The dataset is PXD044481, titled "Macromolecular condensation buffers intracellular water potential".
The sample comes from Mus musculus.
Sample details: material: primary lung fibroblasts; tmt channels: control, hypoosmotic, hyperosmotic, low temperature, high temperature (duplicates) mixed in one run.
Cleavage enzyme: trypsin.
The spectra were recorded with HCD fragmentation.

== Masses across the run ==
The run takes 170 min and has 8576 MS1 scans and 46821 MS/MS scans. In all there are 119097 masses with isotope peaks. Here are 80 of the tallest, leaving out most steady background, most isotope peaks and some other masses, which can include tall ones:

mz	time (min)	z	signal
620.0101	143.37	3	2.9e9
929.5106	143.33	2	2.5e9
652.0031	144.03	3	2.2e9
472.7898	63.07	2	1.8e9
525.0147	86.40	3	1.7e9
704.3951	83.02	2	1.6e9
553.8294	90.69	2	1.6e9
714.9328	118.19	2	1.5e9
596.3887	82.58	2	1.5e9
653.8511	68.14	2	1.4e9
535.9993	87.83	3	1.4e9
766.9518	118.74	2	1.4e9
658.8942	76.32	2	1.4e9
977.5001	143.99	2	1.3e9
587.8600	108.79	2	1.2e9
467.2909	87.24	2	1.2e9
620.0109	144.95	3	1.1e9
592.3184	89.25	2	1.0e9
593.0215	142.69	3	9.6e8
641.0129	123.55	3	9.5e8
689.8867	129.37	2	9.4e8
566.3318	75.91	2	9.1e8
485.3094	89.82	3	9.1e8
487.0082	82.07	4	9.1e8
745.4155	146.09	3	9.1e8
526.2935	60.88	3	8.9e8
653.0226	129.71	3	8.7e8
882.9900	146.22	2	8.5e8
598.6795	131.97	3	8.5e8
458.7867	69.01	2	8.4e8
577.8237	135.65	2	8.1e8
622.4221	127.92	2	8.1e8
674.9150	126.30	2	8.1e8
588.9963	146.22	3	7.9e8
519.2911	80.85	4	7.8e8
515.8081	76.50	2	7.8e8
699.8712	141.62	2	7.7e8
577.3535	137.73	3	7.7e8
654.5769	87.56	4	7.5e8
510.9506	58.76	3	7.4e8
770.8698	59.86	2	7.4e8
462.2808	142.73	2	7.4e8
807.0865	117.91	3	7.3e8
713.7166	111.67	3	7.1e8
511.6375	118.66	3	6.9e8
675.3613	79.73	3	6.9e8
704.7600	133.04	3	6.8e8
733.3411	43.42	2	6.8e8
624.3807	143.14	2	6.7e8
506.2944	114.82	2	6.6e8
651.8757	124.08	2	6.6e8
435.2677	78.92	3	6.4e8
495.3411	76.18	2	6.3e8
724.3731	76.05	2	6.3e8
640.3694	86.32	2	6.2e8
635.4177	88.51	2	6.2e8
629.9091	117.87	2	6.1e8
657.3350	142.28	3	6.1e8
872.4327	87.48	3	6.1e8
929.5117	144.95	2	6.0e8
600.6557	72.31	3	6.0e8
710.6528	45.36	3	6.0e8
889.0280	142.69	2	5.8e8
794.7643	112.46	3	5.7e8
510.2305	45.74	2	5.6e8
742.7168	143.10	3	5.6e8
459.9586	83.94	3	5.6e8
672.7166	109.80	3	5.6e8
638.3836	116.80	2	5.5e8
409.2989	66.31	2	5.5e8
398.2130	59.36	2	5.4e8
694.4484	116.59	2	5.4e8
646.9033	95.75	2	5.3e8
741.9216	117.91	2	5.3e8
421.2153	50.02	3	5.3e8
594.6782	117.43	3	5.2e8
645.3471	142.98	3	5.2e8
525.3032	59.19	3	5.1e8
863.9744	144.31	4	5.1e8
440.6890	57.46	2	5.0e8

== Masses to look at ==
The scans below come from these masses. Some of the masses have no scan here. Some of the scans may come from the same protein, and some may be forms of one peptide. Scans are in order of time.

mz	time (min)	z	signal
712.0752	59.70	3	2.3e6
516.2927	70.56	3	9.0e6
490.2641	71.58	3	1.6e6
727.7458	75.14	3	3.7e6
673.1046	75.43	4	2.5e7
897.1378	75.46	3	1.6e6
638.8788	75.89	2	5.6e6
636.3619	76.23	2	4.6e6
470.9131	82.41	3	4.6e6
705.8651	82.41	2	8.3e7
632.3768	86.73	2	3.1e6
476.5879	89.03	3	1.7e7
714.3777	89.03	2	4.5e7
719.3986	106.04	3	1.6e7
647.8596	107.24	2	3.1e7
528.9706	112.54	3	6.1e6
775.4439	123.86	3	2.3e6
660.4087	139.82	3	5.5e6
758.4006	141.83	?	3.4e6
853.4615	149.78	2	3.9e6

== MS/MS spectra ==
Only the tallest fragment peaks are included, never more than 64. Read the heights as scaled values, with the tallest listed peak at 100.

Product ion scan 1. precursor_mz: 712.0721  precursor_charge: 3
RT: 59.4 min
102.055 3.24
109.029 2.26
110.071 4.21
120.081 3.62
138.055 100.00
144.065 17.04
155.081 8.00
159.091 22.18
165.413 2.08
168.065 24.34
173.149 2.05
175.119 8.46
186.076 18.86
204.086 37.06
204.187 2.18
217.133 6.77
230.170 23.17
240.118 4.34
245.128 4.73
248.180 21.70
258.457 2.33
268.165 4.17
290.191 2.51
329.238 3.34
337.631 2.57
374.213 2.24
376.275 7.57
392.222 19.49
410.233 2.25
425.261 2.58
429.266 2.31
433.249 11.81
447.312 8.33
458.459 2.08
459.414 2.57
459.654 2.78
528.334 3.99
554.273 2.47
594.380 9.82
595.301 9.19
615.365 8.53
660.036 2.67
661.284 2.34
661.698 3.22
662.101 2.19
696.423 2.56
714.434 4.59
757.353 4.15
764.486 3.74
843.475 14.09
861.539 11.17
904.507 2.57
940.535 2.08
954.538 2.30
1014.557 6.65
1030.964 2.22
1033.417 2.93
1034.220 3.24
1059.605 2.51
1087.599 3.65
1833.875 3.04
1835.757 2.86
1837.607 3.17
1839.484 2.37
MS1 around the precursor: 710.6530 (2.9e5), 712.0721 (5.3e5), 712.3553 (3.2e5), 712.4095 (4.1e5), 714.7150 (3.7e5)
Fragment ions: 376.275 y1 +K(tmt); 447.312 y2 +A; 594.380 y3 +F; 764.486 y5 +GL; 861.539 y6 +P; 429.266 b3 +(tmt)-AAG; 528.334 b4 +V; 615.365 b5 +S; 714.434 b6 +V; 843.475 b7 +E; 940.535 b8 +P; 1087.599 b9 +F; 696.423 b6-H2O; 1059.605 a9; 268.165 int(PGL); 102.055 immonium E; 120.081 immonium F; 159.091 immonium W; 230.170 intact tag
Suggested sequence: (tmt)-AAGVSVEPFWPGLFAK(tmt) (firm, 99%)
Source protein: Large ribosomal subunit protein P1 (Rplp1, P47955)

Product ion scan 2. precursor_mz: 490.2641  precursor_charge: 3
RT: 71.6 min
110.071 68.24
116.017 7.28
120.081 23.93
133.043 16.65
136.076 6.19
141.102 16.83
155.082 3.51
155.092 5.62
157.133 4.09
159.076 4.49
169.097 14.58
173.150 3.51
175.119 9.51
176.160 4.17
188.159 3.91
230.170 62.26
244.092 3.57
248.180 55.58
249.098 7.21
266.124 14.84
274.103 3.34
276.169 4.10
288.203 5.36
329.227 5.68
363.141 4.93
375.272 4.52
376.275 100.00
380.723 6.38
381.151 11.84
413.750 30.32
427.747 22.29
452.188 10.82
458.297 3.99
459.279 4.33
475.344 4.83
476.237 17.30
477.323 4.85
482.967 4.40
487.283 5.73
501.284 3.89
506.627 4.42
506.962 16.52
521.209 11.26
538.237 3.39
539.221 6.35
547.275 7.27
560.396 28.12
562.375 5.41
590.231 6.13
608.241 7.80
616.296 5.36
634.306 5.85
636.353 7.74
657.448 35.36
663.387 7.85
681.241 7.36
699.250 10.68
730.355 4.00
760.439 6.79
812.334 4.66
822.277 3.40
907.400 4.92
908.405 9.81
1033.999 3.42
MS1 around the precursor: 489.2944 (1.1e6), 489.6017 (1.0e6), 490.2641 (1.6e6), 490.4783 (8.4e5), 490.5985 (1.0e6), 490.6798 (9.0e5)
Fragment ions: 376.275 y1 +K(tmt); 560.396 y3 +AL; 657.448 y4 +P; 329.227 y4++; 266.124 b2 +HQ; 381.151 b3 +D; 452.188 b4 +A; 539.221 b5 +S; 699.250 b6 +C(cam); 812.334 b7 +L; 249.098 b2-NH3; 363.141 b3-H2O; 521.209 b5-H2O; 681.241 b6-H2O; 141.102 int(PA-CO); 159.076 int(AS); 169.097 int(PA); 244.092 int(QD); 274.103 int(DAS); 110.071 immonium H; 133.043 immonium C(cam); 230.170 intact tag
Suggested sequence: HQDASC(cam)LPALK(tmt) (firm, 99%)
Source protein: Presequence protease, mitochondrial (Pitrm1, Q8K411)

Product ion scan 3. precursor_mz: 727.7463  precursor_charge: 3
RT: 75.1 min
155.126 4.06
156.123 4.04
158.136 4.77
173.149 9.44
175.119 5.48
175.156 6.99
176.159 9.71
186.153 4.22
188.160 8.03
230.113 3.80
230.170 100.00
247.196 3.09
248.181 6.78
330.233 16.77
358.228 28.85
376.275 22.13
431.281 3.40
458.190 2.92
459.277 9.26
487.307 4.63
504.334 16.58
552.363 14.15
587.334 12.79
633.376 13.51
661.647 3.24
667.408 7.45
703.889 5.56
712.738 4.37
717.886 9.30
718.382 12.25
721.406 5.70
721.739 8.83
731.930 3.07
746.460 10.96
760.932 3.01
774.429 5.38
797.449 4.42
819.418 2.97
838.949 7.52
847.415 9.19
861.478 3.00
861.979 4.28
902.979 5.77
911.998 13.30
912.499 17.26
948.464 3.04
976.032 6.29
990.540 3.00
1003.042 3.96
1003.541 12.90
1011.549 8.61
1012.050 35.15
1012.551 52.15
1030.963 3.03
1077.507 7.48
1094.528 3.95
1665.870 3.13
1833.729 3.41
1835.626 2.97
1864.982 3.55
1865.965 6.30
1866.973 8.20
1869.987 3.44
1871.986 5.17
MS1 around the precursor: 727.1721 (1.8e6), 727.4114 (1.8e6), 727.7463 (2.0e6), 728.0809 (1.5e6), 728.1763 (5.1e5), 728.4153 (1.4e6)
Fragment ions: 376.275 y1 +K(tmt); 504.334 y2 +Q; 633.376 y3 +E; 746.460 y4 +L; 552.363 y5++ +K(tmt); 667.408 y7++ +TE; 731.930 y8++ +E; 797.449 y9++ +M; 861.478 y10++ +Q; 911.998 y11++ +T; 358.228 b1 +(tmt)-Q; 459.277 b2 +T; 587.334 b3 +Q; 718.382 b4 +M; 847.415 b5 +E; 948.464 b6 +T; 1077.507 b7 +E; 717.886 b8++ +K(tmt); 774.429 b9++ +L; 838.949 b10++ +E; 902.979 b11++ +Q; 487.307 y2-NH3; 330.233 a1; 431.281 a2; 819.418 a5; 721.406 parent-H2O+++; 721.739 parent-NH3+++; 230.113 int(TQ); 230.170 intact tag; 861.979 y10++ isotope; 912.499 y11++ isotope
Suggested sequence: (tmt)-QTQMETEK(tmt)LEQK(tmt) via the M+1 peak (firm, 99%)
Source protein: Presequence protease, mitochondrial (Pitrm1, Q8K411)

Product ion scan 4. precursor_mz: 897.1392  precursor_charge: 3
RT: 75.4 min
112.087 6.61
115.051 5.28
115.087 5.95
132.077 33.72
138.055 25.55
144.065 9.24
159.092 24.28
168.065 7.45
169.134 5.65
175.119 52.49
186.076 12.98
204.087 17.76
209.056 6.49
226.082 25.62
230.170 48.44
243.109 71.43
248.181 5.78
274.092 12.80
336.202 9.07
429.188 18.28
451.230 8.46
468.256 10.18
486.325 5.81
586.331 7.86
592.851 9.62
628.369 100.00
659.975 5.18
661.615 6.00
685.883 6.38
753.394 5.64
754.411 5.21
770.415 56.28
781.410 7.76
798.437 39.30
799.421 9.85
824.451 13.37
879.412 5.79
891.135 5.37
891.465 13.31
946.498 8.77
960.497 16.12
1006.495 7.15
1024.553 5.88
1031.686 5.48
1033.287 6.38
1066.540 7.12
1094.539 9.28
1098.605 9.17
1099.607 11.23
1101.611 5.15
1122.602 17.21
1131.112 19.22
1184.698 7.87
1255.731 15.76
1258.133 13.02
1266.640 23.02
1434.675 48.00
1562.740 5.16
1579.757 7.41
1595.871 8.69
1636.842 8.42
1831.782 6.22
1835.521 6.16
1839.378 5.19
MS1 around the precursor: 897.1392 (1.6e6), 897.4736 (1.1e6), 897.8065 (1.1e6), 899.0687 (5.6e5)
Fragment ions: 175.119 y1 +R; 586.331 y6; 770.415 y8 +PS; 1184.698 y10 +GK(tmt); 592.851 y10++; 1255.731 y11 +A; 628.369 y11++; 685.883 y12++ +D; 1595.871 y14 +PQ; 798.437 y14++; 1131.112 y20++; 754.411 y20+++; 243.109 b2 +NQ; 429.188 b3 +W; 781.410 b6 +PVR; 1094.539 b9 +DPT; 1434.675 b12 +PQD; 1562.740 b14 +AG; 960.497 b15++ +K(tmt); 753.394 y8-NH3; 946.498 y17-NH3++; 1122.602 y20-NH3++; 226.082 b2-NH3; 879.412 b7-NH3; 1066.540 a9; 891.135 parent-H2O+++; 891.465 parent-NH3+++; 468.256 int(PVRD); 486.325 int(AGK(tmt)); 112.087 immonium R-NH3; 159.092 immonium W; 230.170 intact tag
Suggested sequence: NQWPVRDPTPQDAGK(tmt)PSGPGSIR (firm, 99%)
Source protein: A disintegrin and metalloproteinase with thrombospondin motifs 1 (Adamts1, P97857)

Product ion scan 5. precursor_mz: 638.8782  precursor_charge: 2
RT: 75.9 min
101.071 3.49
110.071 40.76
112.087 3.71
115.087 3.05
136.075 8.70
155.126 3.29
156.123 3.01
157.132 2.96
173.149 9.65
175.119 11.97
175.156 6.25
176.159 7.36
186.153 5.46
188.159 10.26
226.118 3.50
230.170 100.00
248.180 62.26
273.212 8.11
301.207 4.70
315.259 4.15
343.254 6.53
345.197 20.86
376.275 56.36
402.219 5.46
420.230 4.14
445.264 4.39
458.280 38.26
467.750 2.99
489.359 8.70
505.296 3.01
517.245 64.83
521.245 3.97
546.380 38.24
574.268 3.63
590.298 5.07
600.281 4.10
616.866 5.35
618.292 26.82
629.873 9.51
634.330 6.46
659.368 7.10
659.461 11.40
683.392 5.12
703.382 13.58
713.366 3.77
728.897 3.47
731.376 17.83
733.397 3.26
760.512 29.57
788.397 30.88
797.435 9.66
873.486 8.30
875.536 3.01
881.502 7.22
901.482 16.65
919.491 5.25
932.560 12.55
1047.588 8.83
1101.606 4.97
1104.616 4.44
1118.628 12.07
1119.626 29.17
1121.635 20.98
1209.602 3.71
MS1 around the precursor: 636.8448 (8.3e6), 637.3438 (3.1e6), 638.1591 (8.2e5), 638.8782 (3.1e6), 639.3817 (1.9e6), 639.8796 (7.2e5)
Fragment ions: 376.275 y1 +K(tmt); 489.359 y2 +I; 546.380 y3 +G; 659.461 y4 +I; 760.512 y5 +T; 875.536 y6 +D; 932.560 y7 +G; 345.197 b1 +(tmt)-D; 402.219 b2 +G; 517.245 b3 +D; 618.292 b4 +T; 731.376 b5 +I; 788.397 b6 +G; 901.482 b7 +I; 600.281 b4-H2O; 713.366 b5-H2O; 590.298 a4; 703.382 a5; 873.486 a7; 629.873 parent-H2O++; 230.170 intact tag
Suggested sequence: (tmt)-DGDTIGIK(tmt) (firm, 99%)
Source protein: Ubiquitin carboxyl-terminal hydrolase 40 (Usp40, Q8BWR4)

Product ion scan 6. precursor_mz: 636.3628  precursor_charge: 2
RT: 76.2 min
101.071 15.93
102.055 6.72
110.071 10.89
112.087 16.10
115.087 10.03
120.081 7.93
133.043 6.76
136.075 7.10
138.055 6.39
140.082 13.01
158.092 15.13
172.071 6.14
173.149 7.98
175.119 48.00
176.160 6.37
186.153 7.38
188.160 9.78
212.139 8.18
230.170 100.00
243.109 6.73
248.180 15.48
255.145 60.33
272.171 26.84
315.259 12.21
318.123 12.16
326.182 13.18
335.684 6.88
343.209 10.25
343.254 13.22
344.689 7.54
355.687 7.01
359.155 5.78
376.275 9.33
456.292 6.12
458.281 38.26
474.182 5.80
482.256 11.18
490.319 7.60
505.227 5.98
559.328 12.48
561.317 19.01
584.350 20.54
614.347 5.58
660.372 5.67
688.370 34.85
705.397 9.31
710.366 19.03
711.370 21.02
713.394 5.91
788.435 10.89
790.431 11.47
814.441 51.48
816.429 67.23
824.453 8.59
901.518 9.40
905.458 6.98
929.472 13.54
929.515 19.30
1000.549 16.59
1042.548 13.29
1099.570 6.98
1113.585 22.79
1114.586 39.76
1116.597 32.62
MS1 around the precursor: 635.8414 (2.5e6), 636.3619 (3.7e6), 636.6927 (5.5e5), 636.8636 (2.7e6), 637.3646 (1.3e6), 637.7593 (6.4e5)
Fragment ions: 175.119 y1 +R; 272.171 y2 +P; 343.209 y3 +A; 456.292 y4 +L; 584.350 y5 +Q; 713.394 y6 +E; 814.441 y7 +T; 929.472 y8 +D; 343.254 b1 +(tmt)-L; 458.281 b2 +D; 559.328 b3 +T; 688.370 b4 +E; 816.429 b5 +Q; 929.515 b6 +L; 1000.549 b7 +A; 158.092 y1-NH3; 255.145 y2-NH3; 326.182 y3-NH3; 315.259 a1; 660.372 a4; 788.435 a5; 901.518 a6; 359.155 int(TEQ); 474.182 int(DTEQ); 101.071 immonium Q; 102.055 immonium E; 112.087 immonium R-NH3; 230.170 intact tag
Suggested sequence: (tmt)-LDTEQLAPR (firm, 99%)
Source protein: Serine/threonine-protein kinase tousled-like 2 (Tlk2, O55047)

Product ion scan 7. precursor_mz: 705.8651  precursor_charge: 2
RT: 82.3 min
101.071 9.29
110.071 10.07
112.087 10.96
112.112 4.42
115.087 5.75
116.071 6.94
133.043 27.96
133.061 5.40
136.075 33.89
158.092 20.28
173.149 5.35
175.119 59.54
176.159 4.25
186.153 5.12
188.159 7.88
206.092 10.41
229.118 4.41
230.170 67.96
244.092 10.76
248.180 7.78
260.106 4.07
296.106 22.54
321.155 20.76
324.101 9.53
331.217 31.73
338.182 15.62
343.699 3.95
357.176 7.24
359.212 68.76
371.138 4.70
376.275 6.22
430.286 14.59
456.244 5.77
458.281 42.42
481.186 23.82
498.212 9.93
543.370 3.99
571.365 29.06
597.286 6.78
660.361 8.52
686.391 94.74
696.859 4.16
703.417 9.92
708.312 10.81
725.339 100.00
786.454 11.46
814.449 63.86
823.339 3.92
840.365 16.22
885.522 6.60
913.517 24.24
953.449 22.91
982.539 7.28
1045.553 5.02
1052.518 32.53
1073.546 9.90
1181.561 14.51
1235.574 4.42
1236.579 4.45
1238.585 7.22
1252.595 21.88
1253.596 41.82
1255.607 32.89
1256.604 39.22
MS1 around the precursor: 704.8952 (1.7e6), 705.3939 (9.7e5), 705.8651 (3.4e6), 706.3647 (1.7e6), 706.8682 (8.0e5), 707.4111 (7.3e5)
Fragment ions: 175.119 y1 +R; 338.182 y2 +Y; 498.212 y3 +C(cam); 597.286 y4 +V; 725.339 y5 +Q; 840.365 y6 +D; 953.449 y7 +L; 1052.518 y8 +V; 359.212 b1 +(tmt)-E; 458.281 b2 +V; 571.365 b3 +L; 686.391 b4 +D; 814.449 b5 +Q; 913.517 b6 +V; 1073.546 b7 +C(cam); 158.092 y1-NH3; 321.155 y2-NH3; 481.186 y3-NH3; 708.312 y5-NH3; 823.339 y6-NH3; 331.217 a1; 430.286 a2; 543.370 a3; 786.454 a5; 885.522 a6; 1045.553 a7; 696.859 parent-H2O++; 229.118 int(LD); 244.092 int(DQ); 260.106 int(VC(cam)); 296.106 int(C(cam)Y-CO); 324.101 int(C(cam)Y); 357.176 int(LDQ); 456.244 int(VLDQ); 101.071 immonium Q; 112.087 immonium R-NH3; 133.043 immonium C(cam); 136.075 immonium Y; 230.170 intact tag
Suggested sequence: (tmt)-EVLDQVC(cam)YR (firm, 99%)
Source protein: Splicing factor 3A subunit 1 (Sf3a1, Q8K4Z5)

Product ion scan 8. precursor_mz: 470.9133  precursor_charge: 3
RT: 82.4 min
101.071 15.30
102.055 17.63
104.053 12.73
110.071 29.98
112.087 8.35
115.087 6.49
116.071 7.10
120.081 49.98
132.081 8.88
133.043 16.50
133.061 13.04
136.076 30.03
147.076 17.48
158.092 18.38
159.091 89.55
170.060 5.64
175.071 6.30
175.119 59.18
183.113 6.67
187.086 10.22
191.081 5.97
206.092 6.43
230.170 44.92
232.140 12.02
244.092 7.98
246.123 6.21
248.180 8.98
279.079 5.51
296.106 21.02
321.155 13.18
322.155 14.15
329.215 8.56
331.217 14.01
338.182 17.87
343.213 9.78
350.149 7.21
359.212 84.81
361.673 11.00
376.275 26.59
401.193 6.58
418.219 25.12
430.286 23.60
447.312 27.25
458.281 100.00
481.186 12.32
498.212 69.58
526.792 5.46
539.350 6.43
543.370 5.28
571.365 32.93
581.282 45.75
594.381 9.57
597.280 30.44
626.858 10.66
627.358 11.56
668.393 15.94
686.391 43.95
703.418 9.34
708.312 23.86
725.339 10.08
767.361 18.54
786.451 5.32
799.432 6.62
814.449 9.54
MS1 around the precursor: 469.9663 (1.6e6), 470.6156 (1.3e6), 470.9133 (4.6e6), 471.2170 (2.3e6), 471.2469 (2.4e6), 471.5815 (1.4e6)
The same neutral mass as scan 7, in a different charge state and at about the same time. Shared peaks include scan 7's b3, b4, b5, y1, y2, y3, y4 and y5.
Fragment ions: 175.119 y1 +R; 338.182 y2 +Y; 498.212 y3 +C(cam); 597.280 y4 +V; 725.339 y5 +Q; 359.212 b1 +(tmt)-E; 458.281 b2 +V; 571.365 b3 +L; 686.391 b4 +D; 814.449 b5 +Q; 158.092 y1-NH3; 321.155 y2-NH3; 481.186 y3-NH3; 708.312 y5-NH3; 331.217 a1; 430.286 a2; 543.370 a3; 786.451 a5; 244.092 int(DQ); 101.071 immonium Q; 102.055 immonium E; 112.087 immonium R-NH3; 133.043 immonium C(cam); 136.076 immonium Y; 230.170 intact tag
Suggested sequence: (tmt)-EVLDQVC(cam)YR (firm, 99%)
Source protein: Splicing factor 3A subunit 1 (Sf3a1, Q8K4Z5)

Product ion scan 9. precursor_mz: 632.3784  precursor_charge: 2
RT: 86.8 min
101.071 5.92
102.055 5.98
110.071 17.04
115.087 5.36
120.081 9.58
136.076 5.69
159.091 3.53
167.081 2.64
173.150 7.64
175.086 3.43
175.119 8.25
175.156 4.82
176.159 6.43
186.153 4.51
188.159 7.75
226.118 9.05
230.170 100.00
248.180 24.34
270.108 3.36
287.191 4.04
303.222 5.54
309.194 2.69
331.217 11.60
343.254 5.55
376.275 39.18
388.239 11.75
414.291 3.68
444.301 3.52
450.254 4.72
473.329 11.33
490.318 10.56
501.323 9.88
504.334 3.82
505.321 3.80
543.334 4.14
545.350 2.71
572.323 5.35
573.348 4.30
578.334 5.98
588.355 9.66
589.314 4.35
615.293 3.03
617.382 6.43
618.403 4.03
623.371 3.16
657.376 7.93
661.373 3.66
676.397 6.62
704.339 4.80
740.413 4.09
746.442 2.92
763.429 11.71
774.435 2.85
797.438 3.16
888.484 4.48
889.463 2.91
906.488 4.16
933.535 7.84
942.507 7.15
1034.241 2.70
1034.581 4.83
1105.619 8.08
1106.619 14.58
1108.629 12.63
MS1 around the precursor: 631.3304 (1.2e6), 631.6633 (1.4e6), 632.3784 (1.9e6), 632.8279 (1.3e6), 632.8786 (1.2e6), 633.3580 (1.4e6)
Fragment ions: 376.275 y1 +K(tmt); 490.318 y2 +N; 676.397 y3 +W; 763.429 y4 +S; 933.535 y6 +GI; 331.217 b1 +(tmt)-T; 388.239 b2 +G; 501.323 b3 +I; 588.355 b4 +S; 774.435 b5 +W; 888.484 b6 +N; 303.222 a1; 473.329 a3; 746.442 a5; 623.371 parent-H2O++; 159.091 immonium W; 230.170 intact tag
Suggested sequence: (tmt)-TGISWNK(tmt) (firm, 99%)
Source protein: Ubiquitin carboxyl-terminal hydrolase 40 (Usp40, Q8BWR4)

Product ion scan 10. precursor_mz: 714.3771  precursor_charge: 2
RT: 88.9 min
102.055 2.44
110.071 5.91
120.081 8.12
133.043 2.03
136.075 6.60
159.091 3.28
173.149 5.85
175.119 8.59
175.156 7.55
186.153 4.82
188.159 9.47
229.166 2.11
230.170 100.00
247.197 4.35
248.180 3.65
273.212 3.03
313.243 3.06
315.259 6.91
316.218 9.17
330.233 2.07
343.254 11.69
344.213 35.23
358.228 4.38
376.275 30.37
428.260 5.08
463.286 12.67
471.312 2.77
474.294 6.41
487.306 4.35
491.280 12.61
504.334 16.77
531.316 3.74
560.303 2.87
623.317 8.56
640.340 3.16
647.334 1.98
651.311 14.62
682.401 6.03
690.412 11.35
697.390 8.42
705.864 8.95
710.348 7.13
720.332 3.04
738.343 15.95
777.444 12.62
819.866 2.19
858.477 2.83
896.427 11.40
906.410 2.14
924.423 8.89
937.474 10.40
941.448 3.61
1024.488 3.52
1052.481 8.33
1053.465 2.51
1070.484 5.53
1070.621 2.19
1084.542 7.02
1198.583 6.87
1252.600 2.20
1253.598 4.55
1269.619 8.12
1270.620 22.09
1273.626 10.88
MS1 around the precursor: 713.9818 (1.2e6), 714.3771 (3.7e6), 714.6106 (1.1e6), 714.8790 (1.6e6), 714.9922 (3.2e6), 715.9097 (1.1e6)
Fragment ions: 376.275 y1 +K(tmt); 504.334 y2 +Q; 690.412 y3 +W; 777.444 y4 +S; 937.474 y5 +C(cam); 1084.542 y6 +F; 344.213 b1 +(tmt)-N; 491.280 b2 +F; 651.311 b3 +C(cam); 738.343 b4 +S; 924.423 b5 +W; 1052.481 b6 +Q; 487.306 y2-NH3; 720.332 b4-H2O; 906.410 b5-H2O; 316.218 a1; 463.286 a2; 623.317 a3; 710.348 a4; 896.427 a5; 1024.488 a6; 705.864 parent-NH3++; 120.081 immonium F; 133.043 immonium C(cam); 159.091 immonium W; 230.170 intact tag
Suggested sequence: (tmt)-NFC(cam)SWQK(tmt) (firm, 99%)
Source protein: A disintegrin and metalloproteinase with thrombospondin motifs 1 (Adamts1, P97857)

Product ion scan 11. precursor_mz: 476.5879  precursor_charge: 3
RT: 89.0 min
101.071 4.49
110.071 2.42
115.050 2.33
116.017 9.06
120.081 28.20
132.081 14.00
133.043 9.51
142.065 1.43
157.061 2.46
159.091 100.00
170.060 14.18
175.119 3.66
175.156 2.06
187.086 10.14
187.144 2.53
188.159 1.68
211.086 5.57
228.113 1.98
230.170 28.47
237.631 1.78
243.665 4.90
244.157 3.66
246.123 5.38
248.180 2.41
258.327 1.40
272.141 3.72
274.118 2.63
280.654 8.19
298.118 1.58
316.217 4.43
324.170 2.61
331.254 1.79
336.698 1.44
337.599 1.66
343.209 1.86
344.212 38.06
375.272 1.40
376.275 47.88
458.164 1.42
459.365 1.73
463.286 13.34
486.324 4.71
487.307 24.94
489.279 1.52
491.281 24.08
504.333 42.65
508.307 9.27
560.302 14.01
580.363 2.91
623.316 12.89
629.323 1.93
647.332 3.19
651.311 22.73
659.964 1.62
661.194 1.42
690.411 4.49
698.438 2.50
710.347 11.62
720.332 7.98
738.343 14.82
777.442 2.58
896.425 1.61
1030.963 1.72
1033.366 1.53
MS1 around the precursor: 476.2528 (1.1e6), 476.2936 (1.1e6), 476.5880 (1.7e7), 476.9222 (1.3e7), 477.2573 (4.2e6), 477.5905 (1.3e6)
Same neutral mass as scan 10, at another charge and at about the same time. The peaks in common include that scan's b1, b2, b3, b4, y1, y2, y3 and y4.
Fragment ions: 376.275 y1 +K(tmt); 504.333 y2 +Q; 690.411 y3 +W; 777.442 y4 +S; 344.212 b1 +(tmt)-N; 491.281 b2 +F; 651.311 b3 +C(cam); 738.343 b4 +S; 486.324 y2-H2O; 487.307 y2-NH3; 244.157 y2-NH3++; 720.332 b4-H2O; 316.217 a1; 463.286 a2; 623.316 a3; 710.347 a4; 246.123 int(SW-CO); 274.118 int(SW); 101.071 immonium Q; 120.081 immonium F; 133.043 immonium C(cam); 159.091 immonium W; 230.170 intact tag
Suggested sequence: (tmt)-NFC(cam)SWQK(tmt) (firm, 99%)
Source protein: A disintegrin and metalloproteinase with thrombospondin motifs 1 (Adamts1, P97857)

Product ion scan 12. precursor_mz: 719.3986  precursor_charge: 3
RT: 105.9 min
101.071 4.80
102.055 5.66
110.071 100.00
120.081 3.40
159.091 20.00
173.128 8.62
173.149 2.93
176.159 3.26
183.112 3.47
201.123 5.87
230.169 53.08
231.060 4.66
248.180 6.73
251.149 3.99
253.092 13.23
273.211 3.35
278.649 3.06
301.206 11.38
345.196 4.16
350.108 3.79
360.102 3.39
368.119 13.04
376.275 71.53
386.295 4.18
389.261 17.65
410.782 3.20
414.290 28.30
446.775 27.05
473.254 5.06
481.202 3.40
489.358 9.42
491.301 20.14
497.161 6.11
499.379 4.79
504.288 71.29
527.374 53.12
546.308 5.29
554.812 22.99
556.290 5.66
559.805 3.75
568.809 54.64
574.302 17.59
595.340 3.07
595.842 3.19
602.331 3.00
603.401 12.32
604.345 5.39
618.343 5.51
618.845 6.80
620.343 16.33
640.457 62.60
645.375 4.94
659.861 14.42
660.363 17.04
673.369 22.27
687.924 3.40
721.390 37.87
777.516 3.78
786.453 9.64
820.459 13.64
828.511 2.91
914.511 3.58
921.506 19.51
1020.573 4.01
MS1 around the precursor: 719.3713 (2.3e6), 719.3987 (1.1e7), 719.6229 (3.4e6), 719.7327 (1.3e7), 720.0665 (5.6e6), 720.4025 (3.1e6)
Fragment ions: 376.275 y1 +K(tmt); 491.301 y2 +D; 620.343 y3 +E; 721.390 y4 +T; 820.459 y5 +V; 921.506 y6 +T; 1020.573 y7 +V; 301.206 b1 +(tmt)-A; 414.290 b2 +L; 527.374 b3 +I; 640.457 b4 +L; 777.516 b5 +H; 389.261 b5++; 446.775 b6++ +D; 504.288 b7++ +D; 568.809 b8++ +E; 618.343 b9++ +V; 602.331 y3-H2O; 559.805 b8-H2O++; 659.861 b10-H2O++; 273.211 a1; 386.295 a2; 499.379 a3; 173.128 int(VT-CO); 183.112 int(VT-H2O); 201.123 int(VT); 231.060 int(DD); 251.149 int(LH); 253.092 int(HD); 360.102 int(DDE); 368.119 int(HDD); 481.202 int(LHDD); 497.161 int(HDDE); 102.055 immonium E; 110.071 immonium H; 230.169 intact tag; 618.845 b9++ isotope; 660.363 b10-H2O++ isotope
Suggested sequence: (tmt)-ALILHDDEVTVTEDK(tmt) (firm, 99%)
Source protein: Large ribosomal subunit protein P1 (Rplp1, P47955)

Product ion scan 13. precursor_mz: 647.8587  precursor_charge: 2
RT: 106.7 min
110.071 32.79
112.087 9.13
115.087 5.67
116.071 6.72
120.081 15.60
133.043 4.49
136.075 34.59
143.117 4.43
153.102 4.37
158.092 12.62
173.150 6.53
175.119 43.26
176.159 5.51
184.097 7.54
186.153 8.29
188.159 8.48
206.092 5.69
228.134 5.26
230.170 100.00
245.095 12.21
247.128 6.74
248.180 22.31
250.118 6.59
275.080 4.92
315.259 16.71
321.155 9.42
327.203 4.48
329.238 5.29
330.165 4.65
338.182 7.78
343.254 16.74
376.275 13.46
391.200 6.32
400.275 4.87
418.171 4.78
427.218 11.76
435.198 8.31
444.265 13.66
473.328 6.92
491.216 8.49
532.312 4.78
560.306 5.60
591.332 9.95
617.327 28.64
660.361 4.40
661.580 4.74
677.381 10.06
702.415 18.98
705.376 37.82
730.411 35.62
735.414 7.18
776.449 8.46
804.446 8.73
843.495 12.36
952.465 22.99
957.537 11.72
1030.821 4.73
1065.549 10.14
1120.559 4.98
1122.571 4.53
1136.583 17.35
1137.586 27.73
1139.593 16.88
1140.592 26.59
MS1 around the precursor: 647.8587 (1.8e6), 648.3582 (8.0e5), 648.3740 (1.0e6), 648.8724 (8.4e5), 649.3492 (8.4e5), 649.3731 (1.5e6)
Fragment ions: 175.119 y1 +R; 338.182 y2 +Y; 735.414 y6; 952.465 y8 +GC(cam); 343.254 b1 +(tmt)-L; 400.275 b2 +G; 560.306 b3 +C(cam); 617.327 b4 +G; 730.411 b5 +I; 843.495 b6 +L; 957.537 b7 +N; 158.092 y1-NH3; 321.155 y2-NH3; 435.198 y3-NH3; 315.259 a1; 532.312 a3; 702.415 a5; 275.080 int(GC(cam)G); 391.200 int(LNY); 112.087 immonium R-NH3; 133.043 immonium C(cam); 136.075 immonium Y; 230.170 intact tag
Suggested sequence: (tmt)-LGC(cam)GILNYR (firm, 99%)
Source protein: Presequence protease, mitochondrial (Pitrm1, Q8K411)

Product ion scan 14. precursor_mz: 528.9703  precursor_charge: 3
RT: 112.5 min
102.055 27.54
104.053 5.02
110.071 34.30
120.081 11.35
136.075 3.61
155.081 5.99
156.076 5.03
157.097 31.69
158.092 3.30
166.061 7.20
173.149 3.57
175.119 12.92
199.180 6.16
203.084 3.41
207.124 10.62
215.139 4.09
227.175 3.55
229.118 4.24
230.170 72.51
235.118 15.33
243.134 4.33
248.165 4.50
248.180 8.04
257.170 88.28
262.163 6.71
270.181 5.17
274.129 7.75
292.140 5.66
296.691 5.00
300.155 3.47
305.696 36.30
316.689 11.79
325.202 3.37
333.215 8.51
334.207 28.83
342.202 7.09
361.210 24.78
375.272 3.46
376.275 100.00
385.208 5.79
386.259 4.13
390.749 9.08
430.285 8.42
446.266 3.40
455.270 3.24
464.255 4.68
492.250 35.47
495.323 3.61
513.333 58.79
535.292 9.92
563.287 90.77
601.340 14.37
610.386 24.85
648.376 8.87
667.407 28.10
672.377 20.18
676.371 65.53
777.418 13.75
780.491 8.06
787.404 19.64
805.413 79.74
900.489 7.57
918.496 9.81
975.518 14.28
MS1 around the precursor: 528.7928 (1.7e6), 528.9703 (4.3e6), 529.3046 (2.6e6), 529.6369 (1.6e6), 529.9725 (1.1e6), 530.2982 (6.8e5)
Fragment ions: 376.275 y1 +K(tmt); 513.333 y2 +H; 257.170 y2++; 610.386 y3 +P; 305.696 y3++; 667.407 y4 +G; 334.207 y4++; 780.491 y5 +L; 390.749 y5++; 455.270 y6++ +E; 361.210 b1 +(tmt)-M; 492.250 b2 +M; 563.287 b3 +A; 676.371 b4 +L; 805.413 b5 +E; 918.496 b6 +L; 975.518 b7 +G; 495.323 y2-H2O; 446.266 y6-H2O++; 787.404 b5-H2O; 900.489 b6-H2O; 333.215 a1; 464.255 a2; 535.292 a3; 648.376 a4; 777.418 a5; 155.081 int(GP); 203.084 int(MA); 207.124 int(PH-CO); 215.139 int(LE-CO); 235.118 int(PH); 243.134 int(LE); 292.140 int(GPH); 300.155 int(ELG); 102.055 immonium E; 104.053 immonium M; 110.071 immonium H; 230.170 intact tag
Suggested sequence: (tmt)-MMALELGPHK(tmt) (firm, 99%)
Source protein: L-xylulose reductase (Dcxr, Q91X52)

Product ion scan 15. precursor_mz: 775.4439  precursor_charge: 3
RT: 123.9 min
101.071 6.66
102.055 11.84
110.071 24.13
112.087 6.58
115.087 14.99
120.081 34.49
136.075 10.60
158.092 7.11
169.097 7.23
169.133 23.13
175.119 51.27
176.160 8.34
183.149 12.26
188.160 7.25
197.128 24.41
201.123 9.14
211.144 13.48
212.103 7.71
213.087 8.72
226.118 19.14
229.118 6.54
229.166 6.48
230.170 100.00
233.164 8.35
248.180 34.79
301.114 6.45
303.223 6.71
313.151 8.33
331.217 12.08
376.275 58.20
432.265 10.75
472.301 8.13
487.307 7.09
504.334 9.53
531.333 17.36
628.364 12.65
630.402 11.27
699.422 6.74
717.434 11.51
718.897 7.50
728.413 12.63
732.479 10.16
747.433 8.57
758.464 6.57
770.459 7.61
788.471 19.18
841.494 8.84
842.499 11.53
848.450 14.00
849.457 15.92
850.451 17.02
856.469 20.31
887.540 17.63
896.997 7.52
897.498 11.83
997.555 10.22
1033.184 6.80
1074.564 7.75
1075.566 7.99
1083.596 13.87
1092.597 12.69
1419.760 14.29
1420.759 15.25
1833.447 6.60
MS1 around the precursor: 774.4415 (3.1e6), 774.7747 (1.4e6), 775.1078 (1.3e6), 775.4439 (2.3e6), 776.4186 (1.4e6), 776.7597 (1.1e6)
Fragment ions: 175.119 y1 +R; 856.469 y8; 718.897 y13++; 331.217 b1 +(tmt)-T; 432.265 b2 +T; 531.333 b3 +V; 630.402 b4 +V; 717.434 b5 +S; 788.471 b6 +A; 887.540 b7 +V; 896.997 b15++; 158.092 y1-NH3; 1092.597 y10-NH3; 1419.760 y13-NH3; 699.422 b5-H2O; 770.459 b6-H2O; 303.223 a1; 112.087 immonium R-NH3; 230.170 intact tag; 897.498 b15++ isotope; 1420.759 y13-NH3 isotope
Suggested sequence: (tmt)-TTVVSAVPVMPRPPMASVVR via the M+1 peak (firm, 99%)
Source protein: Splicing factor 3A subunit 1 (Sf3a1, Q8K4Z5)

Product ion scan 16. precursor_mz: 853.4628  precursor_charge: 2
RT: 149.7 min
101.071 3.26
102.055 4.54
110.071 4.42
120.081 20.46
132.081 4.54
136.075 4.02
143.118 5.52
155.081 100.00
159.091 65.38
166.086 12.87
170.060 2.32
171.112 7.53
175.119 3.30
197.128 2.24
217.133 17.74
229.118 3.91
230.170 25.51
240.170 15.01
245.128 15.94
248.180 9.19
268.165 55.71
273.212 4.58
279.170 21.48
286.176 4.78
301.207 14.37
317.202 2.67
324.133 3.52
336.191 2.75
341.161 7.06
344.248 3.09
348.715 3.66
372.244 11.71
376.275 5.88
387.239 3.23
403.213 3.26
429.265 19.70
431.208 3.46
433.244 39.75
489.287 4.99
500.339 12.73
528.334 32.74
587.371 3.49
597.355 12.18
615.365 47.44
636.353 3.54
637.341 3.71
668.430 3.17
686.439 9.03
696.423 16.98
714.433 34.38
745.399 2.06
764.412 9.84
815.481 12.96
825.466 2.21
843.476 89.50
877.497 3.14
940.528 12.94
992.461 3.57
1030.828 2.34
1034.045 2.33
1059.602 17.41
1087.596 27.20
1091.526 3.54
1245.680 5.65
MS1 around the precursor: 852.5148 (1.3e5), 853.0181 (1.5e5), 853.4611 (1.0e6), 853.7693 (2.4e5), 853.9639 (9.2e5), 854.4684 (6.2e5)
Relative to scan 1, this peptide measures about 428.28 Da lighter. Recurring here: that scan's b3, b4, b5, b6, b7, b8 and b9. Moved by the same mass: scan 1's y6 to 433.244 (y4 here).
Fragment ions: 166.086 y1 +F; 279.170 y2 +L; 336.191 y3 +G; 433.244 y4 +P; 301.207 b1 +(tmt)-A; 372.244 b2 +A; 429.265 b3 +G; 528.334 b4 +V; 615.365 b5 +S; 714.433 b6 +V; 843.476 b7 +E; 940.528 b8 +P; 1087.596 b9 +F; 597.355 b5-H2O; 696.423 b6-H2O; 825.466 b7-H2O; 273.212 a1; 344.248 a2; 500.339 a4; 587.371 a5; 686.439 a6; 815.481 a7; 1059.602 a9; 143.118 int(GL-CO); 155.081 int(PG); 171.112 int(GL); 217.133 int(PF-CO); 229.118 int(VE); 245.128 int(PF); 268.165 int(PGL); 286.176 int(VSV); 341.161 int(WPG); 431.208 int(PFW); 102.055 immonium E; 120.081 immonium F; 159.091 immonium W; 230.170 intact tag
Suggested sequence: (tmt)-AAGVSVEPFWPGLF (firm, 99%)
Source protein: Large ribosomal subunit protein P1 (Rplp1, P47955)

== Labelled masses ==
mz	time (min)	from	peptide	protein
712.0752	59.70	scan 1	(tmt)-AAGVSVEPFWPGLFAK(tmt)	Rplp1
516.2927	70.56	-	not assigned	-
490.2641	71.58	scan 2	HQDASC(cam)LPALK(tmt)	Pitrm1
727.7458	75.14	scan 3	(tmt)-QTQMETEK(tmt)LEQK(tmt) via the M+1 peak	Pitrm1
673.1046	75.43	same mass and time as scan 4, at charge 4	NQWPVRDPTPQDAGK(tmt)PSGPGSIR	Adamts1
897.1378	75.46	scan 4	NQWPVRDPTPQDAGK(tmt)PSGPGSIR	Adamts1
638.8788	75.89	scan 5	(tmt)-DGDTIGIK(tmt)	Usp40
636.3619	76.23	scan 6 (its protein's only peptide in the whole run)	(tmt)-LDTEQLAPR	Tlk2 (rests on one peptide)
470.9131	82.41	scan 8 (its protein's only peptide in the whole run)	(tmt)-EVLDQVC(cam)YR	Sf3a1 (rests on one peptide)
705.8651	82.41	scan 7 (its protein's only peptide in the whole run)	(tmt)-EVLDQVC(cam)YR	Sf3a1 (rests on one peptide)
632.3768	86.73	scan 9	(tmt)-TGISWNK(tmt)	Usp40
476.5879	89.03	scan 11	(tmt)-NFC(cam)SWQK(tmt)	Adamts1
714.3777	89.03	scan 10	(tmt)-NFC(cam)SWQK(tmt)	Adamts1
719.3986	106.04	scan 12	(tmt)-ALILHDDEVTVTEDK(tmt)	Rplp1
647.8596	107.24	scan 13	(tmt)-LGC(cam)GILNYR	Pitrm1
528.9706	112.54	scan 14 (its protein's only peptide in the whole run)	(tmt)-MMALELGPHK(tmt)	Dcxr (rests on one peptide)
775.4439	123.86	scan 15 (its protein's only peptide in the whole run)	(tmt)-TTVVSAVPVMPRPPMASVVR via the M+1 peak	Sf3a1 (rests on one peptide)
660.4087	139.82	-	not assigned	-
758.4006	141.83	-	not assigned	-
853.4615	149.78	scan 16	(tmt)-AAGVSVEPFWPGLF	Rplp1

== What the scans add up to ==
- Scans 1, 12 and 16: 3 peptides of Large ribosomal subunit protein P1 (Rplp1, P47955). These scans cover residues 13-27 and 34-49 of its 114 residues.
- Scans 2, 3 and 13: 3 peptides of Presequence protease, mitochondrial (Pitrm1, Q8K411). These scans cover residues 514-525, 551-561 and 625-633 of its 1036 residues.
- Scans 4, 10 and 11: 2 peptides of A disintegrin and metalloproteinase with thrombospondin motifs 1 (Adamts1, P97857). These scans cover residues 228-250 and 332-338 of its 968 residues.
- Scans 5 and 9: 2 peptides of Ubiquitin carboxyl-terminal hydrolase 40 (Usp40, Q8BWR4). These scans cover residues 373-379 and 1160-1167 of its 1235 residues.
- Scans 7, 8 and 15: 2 peptides of Splicing factor 3A subunit 1 (Sf3a1, Q8K4Z5). These scans cover residues 238-246 and 586-605 of its 791 residues.